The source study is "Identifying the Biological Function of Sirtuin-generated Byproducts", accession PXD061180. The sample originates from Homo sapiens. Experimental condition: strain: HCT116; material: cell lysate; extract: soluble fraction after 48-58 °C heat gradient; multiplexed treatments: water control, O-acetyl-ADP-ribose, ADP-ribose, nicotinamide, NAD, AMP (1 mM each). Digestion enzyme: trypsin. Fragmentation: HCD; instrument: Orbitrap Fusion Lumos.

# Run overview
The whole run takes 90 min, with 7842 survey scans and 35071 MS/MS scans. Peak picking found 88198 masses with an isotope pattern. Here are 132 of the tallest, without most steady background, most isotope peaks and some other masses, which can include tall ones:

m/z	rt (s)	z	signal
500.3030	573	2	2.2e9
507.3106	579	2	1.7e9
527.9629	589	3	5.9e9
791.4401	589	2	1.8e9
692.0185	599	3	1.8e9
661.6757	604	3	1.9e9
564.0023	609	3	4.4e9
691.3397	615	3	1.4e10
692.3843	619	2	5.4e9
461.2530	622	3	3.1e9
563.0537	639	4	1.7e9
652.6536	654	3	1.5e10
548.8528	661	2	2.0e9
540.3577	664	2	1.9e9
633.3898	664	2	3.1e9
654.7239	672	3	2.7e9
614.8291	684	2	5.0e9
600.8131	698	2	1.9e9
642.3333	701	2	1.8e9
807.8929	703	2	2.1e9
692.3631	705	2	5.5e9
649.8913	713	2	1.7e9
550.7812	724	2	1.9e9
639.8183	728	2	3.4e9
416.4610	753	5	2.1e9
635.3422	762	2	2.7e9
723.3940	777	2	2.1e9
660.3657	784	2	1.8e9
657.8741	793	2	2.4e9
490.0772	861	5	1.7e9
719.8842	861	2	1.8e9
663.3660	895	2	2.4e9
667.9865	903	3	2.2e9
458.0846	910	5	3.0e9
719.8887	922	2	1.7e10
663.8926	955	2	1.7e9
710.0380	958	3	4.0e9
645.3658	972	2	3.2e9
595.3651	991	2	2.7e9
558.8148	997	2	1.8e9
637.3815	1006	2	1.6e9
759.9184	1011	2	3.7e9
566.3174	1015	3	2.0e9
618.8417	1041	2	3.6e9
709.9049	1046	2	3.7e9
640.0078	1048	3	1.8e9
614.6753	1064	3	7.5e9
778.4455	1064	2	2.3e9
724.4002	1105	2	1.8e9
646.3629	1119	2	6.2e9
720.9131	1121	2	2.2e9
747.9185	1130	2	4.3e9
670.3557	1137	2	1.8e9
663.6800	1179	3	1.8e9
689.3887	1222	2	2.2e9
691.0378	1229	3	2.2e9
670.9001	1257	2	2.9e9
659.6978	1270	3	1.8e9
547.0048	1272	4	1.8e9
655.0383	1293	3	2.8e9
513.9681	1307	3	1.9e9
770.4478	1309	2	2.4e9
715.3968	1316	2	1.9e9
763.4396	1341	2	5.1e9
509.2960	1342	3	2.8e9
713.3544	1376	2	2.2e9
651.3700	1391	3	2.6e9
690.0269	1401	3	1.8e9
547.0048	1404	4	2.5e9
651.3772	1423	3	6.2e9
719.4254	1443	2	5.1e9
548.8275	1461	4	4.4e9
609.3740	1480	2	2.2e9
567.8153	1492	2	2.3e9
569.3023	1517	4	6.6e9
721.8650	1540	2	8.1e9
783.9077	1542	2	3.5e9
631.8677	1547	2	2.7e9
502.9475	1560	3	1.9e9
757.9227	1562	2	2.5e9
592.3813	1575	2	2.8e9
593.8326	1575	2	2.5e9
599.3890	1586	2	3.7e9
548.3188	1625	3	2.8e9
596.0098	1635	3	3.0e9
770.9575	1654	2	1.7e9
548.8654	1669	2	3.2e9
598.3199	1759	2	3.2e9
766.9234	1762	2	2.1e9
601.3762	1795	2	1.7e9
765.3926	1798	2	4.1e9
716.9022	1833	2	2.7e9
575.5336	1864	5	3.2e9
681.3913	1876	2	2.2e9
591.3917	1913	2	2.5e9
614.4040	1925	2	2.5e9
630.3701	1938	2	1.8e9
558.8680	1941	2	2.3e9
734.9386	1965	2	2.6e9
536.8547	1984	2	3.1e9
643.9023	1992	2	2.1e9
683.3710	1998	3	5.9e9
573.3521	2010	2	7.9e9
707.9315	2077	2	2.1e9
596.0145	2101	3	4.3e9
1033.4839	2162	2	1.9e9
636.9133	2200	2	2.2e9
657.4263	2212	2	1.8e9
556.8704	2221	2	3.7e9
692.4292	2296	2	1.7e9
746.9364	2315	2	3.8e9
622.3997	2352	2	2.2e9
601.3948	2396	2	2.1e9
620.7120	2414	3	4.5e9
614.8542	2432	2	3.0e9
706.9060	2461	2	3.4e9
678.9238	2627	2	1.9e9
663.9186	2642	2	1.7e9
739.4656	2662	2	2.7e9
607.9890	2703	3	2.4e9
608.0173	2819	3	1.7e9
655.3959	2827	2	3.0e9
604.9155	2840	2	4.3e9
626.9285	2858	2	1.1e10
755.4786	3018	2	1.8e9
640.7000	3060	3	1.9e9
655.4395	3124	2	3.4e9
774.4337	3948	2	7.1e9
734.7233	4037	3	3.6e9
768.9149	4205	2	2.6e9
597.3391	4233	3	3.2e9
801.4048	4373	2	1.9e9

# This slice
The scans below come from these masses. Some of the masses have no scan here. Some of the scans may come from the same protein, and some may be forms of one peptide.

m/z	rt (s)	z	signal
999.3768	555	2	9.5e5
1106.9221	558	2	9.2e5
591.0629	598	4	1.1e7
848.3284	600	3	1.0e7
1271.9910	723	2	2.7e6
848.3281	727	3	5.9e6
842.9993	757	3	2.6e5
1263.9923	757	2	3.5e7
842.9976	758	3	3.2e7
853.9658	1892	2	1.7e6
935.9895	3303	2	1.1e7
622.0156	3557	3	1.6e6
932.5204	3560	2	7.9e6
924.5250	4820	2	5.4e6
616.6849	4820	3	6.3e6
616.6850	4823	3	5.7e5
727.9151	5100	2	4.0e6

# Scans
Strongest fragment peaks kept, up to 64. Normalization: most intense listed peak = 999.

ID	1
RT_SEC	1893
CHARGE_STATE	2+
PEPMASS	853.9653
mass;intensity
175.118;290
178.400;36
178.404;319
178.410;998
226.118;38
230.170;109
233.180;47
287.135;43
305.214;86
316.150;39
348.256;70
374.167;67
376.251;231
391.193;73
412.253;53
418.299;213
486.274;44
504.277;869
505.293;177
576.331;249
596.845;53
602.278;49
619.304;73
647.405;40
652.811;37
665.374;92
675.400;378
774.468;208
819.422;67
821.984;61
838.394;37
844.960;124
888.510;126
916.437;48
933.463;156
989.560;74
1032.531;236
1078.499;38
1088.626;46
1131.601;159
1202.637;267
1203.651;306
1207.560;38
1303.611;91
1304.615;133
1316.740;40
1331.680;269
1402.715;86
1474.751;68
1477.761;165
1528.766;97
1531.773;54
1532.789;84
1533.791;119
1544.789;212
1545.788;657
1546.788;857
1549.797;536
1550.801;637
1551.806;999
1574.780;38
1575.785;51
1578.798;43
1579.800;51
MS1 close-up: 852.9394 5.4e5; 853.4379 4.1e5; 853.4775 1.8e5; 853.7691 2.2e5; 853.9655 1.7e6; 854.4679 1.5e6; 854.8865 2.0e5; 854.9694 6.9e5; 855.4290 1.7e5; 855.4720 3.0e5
Marked peaks: y1 175.118; y3 391.193; y4 504.277; y5 619.304; y7 819.422; y8 933.463; y9 1032.531; y10 1131.601; y11 1202.637; y12 1331.680; b1 376.251; b2 505.293; b3 576.331; b4 675.400; b5 774.468; b6 888.510; b7 989.560; b8 1088.626; b9 1203.651; b10 1316.740; y2-NH3 287.135; y3-NH3 374.167; y5-NH3 602.278; y8-NH3 916.437; a1 348.256; a4 647.405; precursor-H2O²⁺ 844.960; int(TVD) 316.150; cleaved tag 305.214
Rank 1: [TMTpro]-AEAVVNTVDISER (confidence 99%)
Protein: pre-rRNA 2'-O-ribose RNA methyltransferase FTSJ3 (FTSJ3, Q8IY81)

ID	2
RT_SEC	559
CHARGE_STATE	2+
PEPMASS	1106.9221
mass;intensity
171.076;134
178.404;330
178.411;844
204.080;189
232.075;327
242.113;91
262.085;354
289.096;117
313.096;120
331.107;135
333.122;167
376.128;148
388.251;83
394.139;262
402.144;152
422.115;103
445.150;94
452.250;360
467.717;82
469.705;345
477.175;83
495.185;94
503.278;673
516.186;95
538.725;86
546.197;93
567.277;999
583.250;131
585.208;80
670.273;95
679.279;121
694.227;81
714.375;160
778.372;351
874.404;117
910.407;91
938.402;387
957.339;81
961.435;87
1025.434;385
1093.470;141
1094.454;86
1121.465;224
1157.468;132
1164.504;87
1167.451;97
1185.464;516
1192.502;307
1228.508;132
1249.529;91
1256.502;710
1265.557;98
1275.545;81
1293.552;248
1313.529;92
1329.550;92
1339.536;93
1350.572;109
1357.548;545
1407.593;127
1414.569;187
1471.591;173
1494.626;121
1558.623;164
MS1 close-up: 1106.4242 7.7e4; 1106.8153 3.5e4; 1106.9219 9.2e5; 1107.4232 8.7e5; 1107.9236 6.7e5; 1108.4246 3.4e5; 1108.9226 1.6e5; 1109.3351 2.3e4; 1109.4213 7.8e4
Marked peaks: y4 394.139; y5 495.185; y10 957.339; b1 452.250; b2 567.277; b4 778.372; b5 938.402; b6 1025.434; b7 1185.464; b8 1256.502; b9 1357.548; b10 1414.569; b11 1471.591; b12 1558.623; y4-H2O 376.128; y5-H2O 477.175; b2-CH4SO 503.278; b4-CH4SO 714.375; b5-CH4SO 874.404; b6-CH4SO 961.435; b7-CH4SO 1121.465; b7-H2O 1167.451; b8-CH4SO 1192.502; b9-CH4SO 1293.552; b9-H2O 1339.536; b10-CH4SO 1350.572; b11-CH4SO 1407.593; b12-CH4SO 1494.626; a5 910.407; a7 1157.468; a8 1228.508; a9 1329.550; int(C[Carbamidomethyl]A-CO) 204.080; int(C[Carbamidomethyl]A) 232.075; int(C[Carbamidomethyl]T) 262.085; int(C[Carbamidomethyl]AG) 289.096; int(C[Carbamidomethyl]AT) 333.122; int(C[Carbamidomethyl]TC[Carbamidomethyl]) 422.115
Rank 1: [TMTpro]-M[Oxidation]DPNC[Carbamidomethyl]SC[Carbamidomethyl]ATGGSC[Carbamidomethyl]TC[Carbamidomethyl]AGS (confidence 99%)
Protein: Metallothionein-1E (MT1E, P04732)

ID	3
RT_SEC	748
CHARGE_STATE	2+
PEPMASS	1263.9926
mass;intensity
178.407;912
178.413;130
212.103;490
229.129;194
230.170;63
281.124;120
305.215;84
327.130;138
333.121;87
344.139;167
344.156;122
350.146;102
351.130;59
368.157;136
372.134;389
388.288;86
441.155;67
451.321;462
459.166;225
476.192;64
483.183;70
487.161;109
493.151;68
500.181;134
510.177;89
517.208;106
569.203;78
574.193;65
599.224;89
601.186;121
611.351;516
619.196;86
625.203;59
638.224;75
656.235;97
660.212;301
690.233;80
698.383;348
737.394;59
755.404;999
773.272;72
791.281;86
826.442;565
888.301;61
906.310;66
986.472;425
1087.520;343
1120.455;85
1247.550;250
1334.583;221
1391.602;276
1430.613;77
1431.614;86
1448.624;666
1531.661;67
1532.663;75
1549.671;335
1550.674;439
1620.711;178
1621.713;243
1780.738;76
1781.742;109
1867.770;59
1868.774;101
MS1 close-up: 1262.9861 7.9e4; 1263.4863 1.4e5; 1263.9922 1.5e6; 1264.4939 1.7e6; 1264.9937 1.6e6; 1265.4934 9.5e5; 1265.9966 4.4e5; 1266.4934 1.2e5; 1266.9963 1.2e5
Marked peaks: y1 451.321; y2 611.351; y3 698.383; y4 755.404; y5 826.442; y6 986.472; y7 1087.520; y8 1247.550; y9 1334.583; y10 1391.602; y11 1448.624; y12 1549.671; y13 1620.711; y14 1780.738; y15 1867.770; b4 500.181; b5 660.212; y4-H2O 737.394; y11-H2O 1430.613; y12-H2O 1531.661; int(PN) 212.103; int(DPN) 327.130; int(C[Carbamidomethyl]AT) 333.121; int(PNC[Carbamidomethyl]) 372.134; int(PNC[Carbamidomethyl]S) 459.166; int(DPNC[Carbamidomethyl]) 487.161; int(C[Carbamidomethyl]TC[Carbamidomethyl]A) 493.151; int(PNC[Carbamidomethyl]SC[Carbamidomethyl]) 619.196; int(PNC[Carbamidomethyl]SC[Carbamidomethyl]A) 690.233; cleaved tag 305.215; y11-H2O iso1 1431.614; y12-H2O iso1 1532.663; y12 iso1 1550.674; y13 iso1 1621.713; y14 iso1 1781.742; y15 iso1 1868.774
Rank 1: [Acetyl]-MDPNC[Carbamidomethyl]SC[Carbamidomethyl]ATGGSC[Carbamidomethyl]TC[Carbamidomethyl]AGSC[Carbamidomethyl]K[TMTpro] (confidence 99%)
Protein: Metallothionein-1E (MT1E, P04732)

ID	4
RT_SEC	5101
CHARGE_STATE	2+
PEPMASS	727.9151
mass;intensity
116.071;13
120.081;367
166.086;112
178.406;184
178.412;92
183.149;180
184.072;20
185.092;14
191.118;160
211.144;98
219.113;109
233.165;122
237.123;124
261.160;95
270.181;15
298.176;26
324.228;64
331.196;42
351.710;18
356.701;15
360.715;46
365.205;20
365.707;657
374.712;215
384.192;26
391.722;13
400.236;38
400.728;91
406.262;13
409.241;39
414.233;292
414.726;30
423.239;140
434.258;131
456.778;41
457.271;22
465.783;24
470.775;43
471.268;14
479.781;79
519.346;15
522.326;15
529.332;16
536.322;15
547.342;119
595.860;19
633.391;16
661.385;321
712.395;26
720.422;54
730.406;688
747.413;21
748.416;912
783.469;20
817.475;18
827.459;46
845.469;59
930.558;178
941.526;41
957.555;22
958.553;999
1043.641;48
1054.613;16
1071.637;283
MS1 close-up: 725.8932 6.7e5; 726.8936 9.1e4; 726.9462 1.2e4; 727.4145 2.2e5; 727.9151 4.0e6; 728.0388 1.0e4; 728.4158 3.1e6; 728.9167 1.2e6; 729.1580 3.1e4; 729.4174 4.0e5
Marked peaks: y1 166.086; y2 237.123; y3 384.192; b1 434.258; b2 547.342; b3 661.385; b4 748.416; b5 845.469; b6 958.553; b7 1071.637; y2-H2O 219.113; b2-H2O 529.332; b4-H2O 730.406; b5-H2O 827.459; b6-NH3 941.526; b7-NH3 1054.613; a1 406.262; a2 519.346; a3 633.391; a4 720.422; a5 817.475; a6 930.558; a7 1043.641; int(PI-CO) 183.149; int(SP) 185.092; int(PI) 211.144; int(LF-CO) 233.165; int(LF) 261.160; int(SPI) 298.176; int(PIL) 324.228; immonium F 120.081
Rank 1: [TMTpro]-ELNSPILFAF (confidence 99%)
Protein: Adhesion G protein-coupled receptor E5 (ADGRE5, P48960)

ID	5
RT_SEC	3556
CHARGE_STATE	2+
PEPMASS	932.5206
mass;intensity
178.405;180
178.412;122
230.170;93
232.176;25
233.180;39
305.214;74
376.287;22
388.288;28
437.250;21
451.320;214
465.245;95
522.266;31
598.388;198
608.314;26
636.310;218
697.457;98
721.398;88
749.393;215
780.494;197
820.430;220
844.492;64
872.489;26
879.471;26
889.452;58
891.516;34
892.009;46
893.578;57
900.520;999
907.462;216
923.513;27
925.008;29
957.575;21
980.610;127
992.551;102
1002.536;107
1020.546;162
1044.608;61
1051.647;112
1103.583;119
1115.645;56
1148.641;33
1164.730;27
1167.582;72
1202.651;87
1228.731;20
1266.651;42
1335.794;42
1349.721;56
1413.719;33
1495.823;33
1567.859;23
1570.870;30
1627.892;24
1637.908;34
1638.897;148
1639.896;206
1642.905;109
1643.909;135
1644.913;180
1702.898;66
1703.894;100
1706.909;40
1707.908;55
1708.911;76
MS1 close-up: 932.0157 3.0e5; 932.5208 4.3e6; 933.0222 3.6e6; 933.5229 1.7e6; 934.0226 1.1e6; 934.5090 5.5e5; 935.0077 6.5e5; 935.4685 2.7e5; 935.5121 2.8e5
Marked peaks: y1 451.320; y2 598.388; y3 697.457; y4 844.492; y5 957.575; y6 1044.608; y7 1115.645; y8 1228.731; b1 465.245; b2 522.266; b3 636.310; b4 749.393; b5 820.430; b6 907.462; b7 1020.546; b8 1167.582; b9 1266.651; b10 1413.719; y4-CH4SO 780.494; y5-CH4SO 893.578; y6-CH4SO 980.610; y7-CH4SO 1051.647; y8-CH4SO 1164.730; y10-CH4SO 1335.794; b6-H2O 889.452; b7-H2O 1002.536; b8-CH4SO 1103.583; b9-CH4SO 1202.651; b10-CH4SO 1349.721; a1 437.250; a3 608.314; a4 721.398; a6 879.471; a7 992.551; precursor-CH4SO²⁺ 900.520; precursor-H2O²⁺ 923.513; cleaved tag 305.214
Rank 1: [TMTpro]-C[Carbamidomethyl]GNIASIM[Oxidation]VFK[TMTpro] (confidence 99%)
Protein: Serine/threonine-protein phosphatase 6 catalytic subunit (PPP6C, O00743)

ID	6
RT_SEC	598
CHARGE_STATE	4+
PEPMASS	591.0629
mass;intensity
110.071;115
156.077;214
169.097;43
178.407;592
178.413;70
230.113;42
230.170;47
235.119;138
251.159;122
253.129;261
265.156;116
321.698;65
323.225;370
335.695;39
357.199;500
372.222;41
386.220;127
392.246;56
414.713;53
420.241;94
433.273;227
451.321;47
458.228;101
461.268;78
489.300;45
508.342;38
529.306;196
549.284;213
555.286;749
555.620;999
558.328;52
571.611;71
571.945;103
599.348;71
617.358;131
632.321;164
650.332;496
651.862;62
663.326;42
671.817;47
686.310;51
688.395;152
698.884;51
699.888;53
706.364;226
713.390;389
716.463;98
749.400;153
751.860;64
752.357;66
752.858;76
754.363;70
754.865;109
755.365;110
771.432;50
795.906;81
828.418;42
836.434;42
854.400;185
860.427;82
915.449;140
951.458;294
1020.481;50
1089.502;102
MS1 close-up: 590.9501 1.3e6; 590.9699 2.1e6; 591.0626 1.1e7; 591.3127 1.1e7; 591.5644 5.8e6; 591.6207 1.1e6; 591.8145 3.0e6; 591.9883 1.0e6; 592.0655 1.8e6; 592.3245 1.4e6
Marked peaks: y1 451.321; y4 716.463; y8²⁺ 558.328; y13²⁺ 795.906; y14²⁺ 860.427; b1 392.246; b2 529.306; b2²⁺ 265.156; b3²⁺ 321.698; b4 771.432; b4²⁺ 386.220; immonium H 110.071
Rank 1: [TMTpro]-SHLESSDGEAGRDPPAK[TMTpro] (confidence 85%)
Protein: Adhesion G protein-coupled receptor E5 (ADGRE5, P48960)

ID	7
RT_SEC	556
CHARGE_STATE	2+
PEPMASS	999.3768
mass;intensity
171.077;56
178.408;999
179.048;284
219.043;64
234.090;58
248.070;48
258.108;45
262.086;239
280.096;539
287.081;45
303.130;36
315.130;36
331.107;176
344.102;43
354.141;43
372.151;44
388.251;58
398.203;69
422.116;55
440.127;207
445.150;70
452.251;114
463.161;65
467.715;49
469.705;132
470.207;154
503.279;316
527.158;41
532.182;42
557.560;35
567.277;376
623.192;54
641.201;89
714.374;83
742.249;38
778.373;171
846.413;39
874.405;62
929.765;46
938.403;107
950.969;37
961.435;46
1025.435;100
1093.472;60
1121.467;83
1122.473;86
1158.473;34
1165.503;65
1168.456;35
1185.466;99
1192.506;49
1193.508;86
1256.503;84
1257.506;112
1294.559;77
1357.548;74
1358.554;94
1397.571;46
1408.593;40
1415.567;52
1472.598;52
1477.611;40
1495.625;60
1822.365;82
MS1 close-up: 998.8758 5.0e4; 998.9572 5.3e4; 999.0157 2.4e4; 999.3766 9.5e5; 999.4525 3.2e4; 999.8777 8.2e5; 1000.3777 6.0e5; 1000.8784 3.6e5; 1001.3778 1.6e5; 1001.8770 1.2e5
Against scan 2, this peptide measures about 215.09 Da lighter. Recurring here: that scan's b1, b2, b4, b5, b6, b7, b8 and b9. Moved by the same mass: scan 2's y4 to 179.048 (y1 here), y5 to 280.096 (y2 here), y10 to 742.249 (y7 here).
Marked peaks: y1 179.048; y2 280.096; y3 440.127; y4 527.158; y6 641.201; y7 742.249; b1 452.251; b2 567.277; b4 778.373; b5 938.403; b6 1025.435; b7 1185.466; b8 1256.503; b9 1357.548; y2-H2O 262.086; y3-H2O 422.116; y6-H2O 623.192; b2-CH4SO 503.279; b4-CH4SO 714.374; b5-CH4SO 874.405; b6-CH4SO 961.435; b7-CH4SO 1121.467; b8-CH4SO 1192.506; int(C[Carbamidomethyl]S) 248.070; int(TGGS) 303.130; b7-CH4SO iso1 1122.473; b8 iso1 1257.506; b9 iso1 1358.554
Rank 1: [TMTpro]-M[Oxidation]DPNC[Carbamidomethyl]SC[Carbamidomethyl]ATGGSC[Carbamidomethyl]TC[Carbamidomethyl] (confidence 99%)
Protein: Metallothionein-1E (MT1E, P04732) (or a close relative)

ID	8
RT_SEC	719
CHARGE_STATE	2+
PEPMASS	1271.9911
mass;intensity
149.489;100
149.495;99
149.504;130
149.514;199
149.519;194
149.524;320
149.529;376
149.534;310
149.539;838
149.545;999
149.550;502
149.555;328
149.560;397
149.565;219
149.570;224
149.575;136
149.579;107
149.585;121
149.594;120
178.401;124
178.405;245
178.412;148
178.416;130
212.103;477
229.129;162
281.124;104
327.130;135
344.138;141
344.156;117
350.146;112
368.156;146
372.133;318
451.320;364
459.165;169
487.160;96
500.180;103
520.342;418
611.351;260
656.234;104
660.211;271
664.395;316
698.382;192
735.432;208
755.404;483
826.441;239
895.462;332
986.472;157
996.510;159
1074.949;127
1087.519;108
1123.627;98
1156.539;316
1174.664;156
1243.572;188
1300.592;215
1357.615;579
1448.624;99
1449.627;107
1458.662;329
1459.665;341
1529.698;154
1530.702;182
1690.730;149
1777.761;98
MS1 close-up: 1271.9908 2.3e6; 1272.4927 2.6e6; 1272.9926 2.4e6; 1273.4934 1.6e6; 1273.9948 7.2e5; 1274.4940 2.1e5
Compared with scan 3, the neutral mass is about 16.00 Da heavier. The peaks in common include that scan's y1, y2, y3, y4, y5, y6, y7 and y11.
Marked peaks: y1 451.320; y2 611.351; y3 698.382; y4 755.404; y5 826.441; y6 986.472; y7 1087.519; y11 1448.624; y11 iso1 1449.627
Rank 1: [Acetyl]-M[Oxidation]DPNC[Carbamidomethyl]SC[Carbamidomethyl]ATGGSC[Carbamidomethyl]TC[Carbamidomethyl]AGSC[Carbamidomethyl]K[TMTpro] (confidence 90%)
Protein: Metallothionein-1E (MT1E, P04732)

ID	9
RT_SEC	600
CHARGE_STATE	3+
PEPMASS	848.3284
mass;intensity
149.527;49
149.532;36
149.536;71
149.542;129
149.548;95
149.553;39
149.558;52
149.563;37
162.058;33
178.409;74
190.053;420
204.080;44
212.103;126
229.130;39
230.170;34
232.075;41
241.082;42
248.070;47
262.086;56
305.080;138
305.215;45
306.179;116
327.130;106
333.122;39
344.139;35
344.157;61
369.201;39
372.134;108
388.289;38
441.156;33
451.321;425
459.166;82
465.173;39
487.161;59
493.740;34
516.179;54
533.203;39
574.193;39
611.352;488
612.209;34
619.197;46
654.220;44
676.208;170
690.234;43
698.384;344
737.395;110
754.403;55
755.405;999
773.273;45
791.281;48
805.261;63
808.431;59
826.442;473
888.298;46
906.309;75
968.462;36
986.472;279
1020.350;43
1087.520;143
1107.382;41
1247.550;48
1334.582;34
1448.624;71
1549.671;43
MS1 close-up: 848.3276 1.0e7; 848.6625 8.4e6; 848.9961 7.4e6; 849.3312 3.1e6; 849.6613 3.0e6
Same neutral mass as scan 8, in a different charge state, but 2 min earlier. Recurring here: that scan's y1, y2, y3, y4, y5, y6, y7 and y11.
Marked peaks: y1 451.321; y2 611.352; y2²⁺ 306.179; y3 698.384; y4 755.405; y5 826.442; y6 986.472; y6²⁺ 493.740; y7 1087.520; y8 1247.550; y9 1334.582; y11 1448.624; y12 1549.671; b1 190.053; b2 305.080; b4 516.179; b5 676.208; y4-H2O 737.395; y4-H2O²⁺ 369.201; y5-H2O 808.431; y6-H2O 968.462; b2-CH4SO 241.082; b5-CH4SO 612.209; a1 162.058; int(C[Carbamidomethyl]A-CO) 204.080; int(PN) 212.103; int(C[Carbamidomethyl]A) 232.075; int(C[Carbamidomethyl]S) 248.070; int(C[Carbamidomethyl]T) 262.086; int(DPN) 327.130; int(C[Carbamidomethyl]AT) 333.122; int(PNC[Carbamidomethyl]) 372.134; int(PNC[Carbamidomethyl]S) 459.166; int(DPNC[Carbamidomethyl]) 487.161; int(PNC[Carbamidomethyl]SC[Carbamidomethyl]) 619.197; int(PNC[Carbamidomethyl]SC[Carbamidomethyl]A) 690.234; cleaved tag 305.215
Rank 1: [Acetyl]-M[Oxidation]DPNC[Carbamidomethyl]SC[Carbamidomethyl]ATGGSC[Carbamidomethyl]TC[Carbamidomethyl]AGSC[Carbamidomethyl]K[TMTpro] (confidence 99%)
Protein: Metallothionein-1E (MT1E, P04732)

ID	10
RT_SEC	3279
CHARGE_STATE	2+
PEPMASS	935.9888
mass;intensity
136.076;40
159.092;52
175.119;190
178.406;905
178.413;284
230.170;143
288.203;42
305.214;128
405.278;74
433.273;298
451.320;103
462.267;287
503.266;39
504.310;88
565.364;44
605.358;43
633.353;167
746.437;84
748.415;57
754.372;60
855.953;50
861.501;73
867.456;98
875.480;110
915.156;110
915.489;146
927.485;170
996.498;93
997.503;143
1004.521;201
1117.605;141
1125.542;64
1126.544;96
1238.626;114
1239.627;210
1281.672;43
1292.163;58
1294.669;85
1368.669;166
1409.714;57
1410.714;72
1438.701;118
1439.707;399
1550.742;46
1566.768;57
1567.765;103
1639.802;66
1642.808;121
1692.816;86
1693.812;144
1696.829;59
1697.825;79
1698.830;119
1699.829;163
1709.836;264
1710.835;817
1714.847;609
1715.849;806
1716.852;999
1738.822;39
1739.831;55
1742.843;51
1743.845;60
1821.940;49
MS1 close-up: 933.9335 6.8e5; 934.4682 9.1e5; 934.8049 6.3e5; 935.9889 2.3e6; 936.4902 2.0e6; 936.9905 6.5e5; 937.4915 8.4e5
Marked peaks: y1 175.119; y2 288.203; y4 462.267; y6 754.372; y7 867.456; y8 996.498; y9 1125.542; y10 1238.626; y12 1438.701; b1 433.273; b2 504.310; b3 633.353; b4 746.437; b5 875.480; b6 1004.521; b7 1117.605; b9 1409.714; a1 405.278; a3 605.358; immonium Y 136.076; cleaved tag 305.214; b9 iso1 1410.714
Rank 1: [TMTpro]-QAELEEIYESSIR (confidence 99%)
Protein: Adhesion G protein-coupled receptor E5 (ADGRE5, P48960)

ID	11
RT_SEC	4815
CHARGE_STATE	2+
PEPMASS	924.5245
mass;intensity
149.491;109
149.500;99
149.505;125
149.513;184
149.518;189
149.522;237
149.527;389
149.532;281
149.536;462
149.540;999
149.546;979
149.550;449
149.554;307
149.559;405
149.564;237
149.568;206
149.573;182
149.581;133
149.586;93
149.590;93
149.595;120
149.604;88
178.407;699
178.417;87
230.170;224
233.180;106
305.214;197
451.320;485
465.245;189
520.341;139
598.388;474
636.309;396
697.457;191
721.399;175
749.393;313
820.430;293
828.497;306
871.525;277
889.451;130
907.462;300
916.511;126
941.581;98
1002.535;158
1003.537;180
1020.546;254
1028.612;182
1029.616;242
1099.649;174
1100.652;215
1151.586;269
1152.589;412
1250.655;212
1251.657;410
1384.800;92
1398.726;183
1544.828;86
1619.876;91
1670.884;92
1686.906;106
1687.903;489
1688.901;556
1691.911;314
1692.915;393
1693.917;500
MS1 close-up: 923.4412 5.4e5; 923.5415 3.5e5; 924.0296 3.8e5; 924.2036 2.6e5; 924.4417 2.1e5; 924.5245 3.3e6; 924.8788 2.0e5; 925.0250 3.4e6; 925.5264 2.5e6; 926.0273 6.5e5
Relative to scan 5, the neutral mass is about 15.99 Da lighter. Recurring here: that scan's b3, b4, b5, b6, b7, y1, y2 and y3. Shifted by that mass: scan 5's b8 to 1151.586, b9 to 1250.655, y4 to 828.497, y5 to 941.581, y6 to 1028.612.
Marked peaks: y1 451.320; y2 598.388; y3 697.457; y4 828.497; y5 941.581; y6 1028.612; y7 1099.649; b1 465.245; b3 636.309; b4 749.393; b5 820.430; b6 907.462; b7 1020.546; b8 1151.586; b9 1250.655; b6-H2O 889.451; b7-H2O 1002.535; a4 721.399; cleaved tag 305.214; b7-H2O iso1 1003.537; y7 iso1 1100.652
Rank 1: [TMTpro]-C[Carbamidomethyl]GNIASIMVFK[TMTpro] (confidence 99%)
Protein: Serine/threonine-protein phosphatase 6 catalytic subunit (PPP6C, O00743)

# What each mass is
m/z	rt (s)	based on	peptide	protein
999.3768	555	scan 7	[TMTpro]-M[Oxidation]DPNC[Carbamidomethyl]SC[Carbamidomethyl]ATGGSC[Carbamidomethyl]TC[Carbamidomethyl]	MT1E (or a close relative)
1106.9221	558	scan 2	[TMTpro]-M[Oxidation]DPNC[Carbamidomethyl]SC[Carbamidomethyl]ATGGSC[Carbamidomethyl]TC[Carbamidomethyl]AGS	MT1E
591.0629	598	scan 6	[TMTpro]-SHLESSDGEAGRDPPAK[TMTpro]	ADGRE5
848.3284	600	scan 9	[Acetyl]-M[Oxidation]DPNC[Carbamidomethyl]SC[Carbamidomethyl]ATGGSC[Carbamidomethyl]TC[Carbamidomethyl]AGSC[Carbamidomethyl]K[TMTpro]	MT1E
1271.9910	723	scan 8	[Acetyl]-M[Oxidation]DPNC[Carbamidomethyl]SC[Carbamidomethyl]ATGGSC[Carbamidomethyl]TC[Carbamidomethyl]AGSC[Carbamidomethyl]K[TMTpro]	MT1E
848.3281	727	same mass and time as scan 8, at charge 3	[Acetyl]-M[Oxidation]DPNC[Carbamidomethyl]SC[Carbamidomethyl]ATGGSC[Carbamidomethyl]TC[Carbamidomethyl]AGSC[Carbamidomethyl]K[TMTpro]	MT1E
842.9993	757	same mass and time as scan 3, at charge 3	[Acetyl]-MDPNC[Carbamidomethyl]SC[Carbamidomethyl]ATGGSC[Carbamidomethyl]TC[Carbamidomethyl]AGSC[Carbamidomethyl]K[TMTpro]	MT1E
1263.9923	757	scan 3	[Acetyl]-MDPNC[Carbamidomethyl]SC[Carbamidomethyl]ATGGSC[Carbamidomethyl]TC[Carbamidomethyl]AGSC[Carbamidomethyl]K[TMTpro]	MT1E
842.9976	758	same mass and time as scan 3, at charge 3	[Acetyl]-MDPNC[Carbamidomethyl]SC[Carbamidomethyl]ATGGSC[Carbamidomethyl]TC[Carbamidomethyl]AGSC[Carbamidomethyl]K[TMTpro]	MT1E
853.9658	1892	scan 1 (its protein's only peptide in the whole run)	[TMTpro]-AEAVVNTVDISER	FTSJ3 (rests on one peptide)
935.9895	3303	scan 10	[TMTpro]-QAELEEIYESSIR	ADGRE5
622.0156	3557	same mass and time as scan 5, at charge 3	[TMTpro]-C[Carbamidomethyl]GNIASIM[Oxidation]VFK[TMTpro]	PPP6C
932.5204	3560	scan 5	[TMTpro]-C[Carbamidomethyl]GNIASIM[Oxidation]VFK[TMTpro]	PPP6C
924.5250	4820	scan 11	[TMTpro]-C[Carbamidomethyl]GNIASIMVFK[TMTpro]	PPP6C
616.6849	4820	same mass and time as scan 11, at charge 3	[TMTpro]-C[Carbamidomethyl]GNIASIMVFK[TMTpro]	PPP6C
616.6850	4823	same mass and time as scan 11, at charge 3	[TMTpro]-C[Carbamidomethyl]GNIASIMVFK[TMTpro]	PPP6C
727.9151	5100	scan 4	[TMTpro]-ELNSPILFAF	ADGRE5

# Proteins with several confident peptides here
- Scans 2, 3, 7, 8 and 9: 3 peptides of Metallothionein-1E (MT1E, P04732). These scans cover residues 1-20 of its 61 residues. 1 of the peptides could also come from a close relative.
- Scans 4, 6 and 10: 3 peptides of Adhesion G protein-coupled receptor E5 (ADGRE5, P48960). These scans cover residues 423-435 and 457-483 of its 835 residues.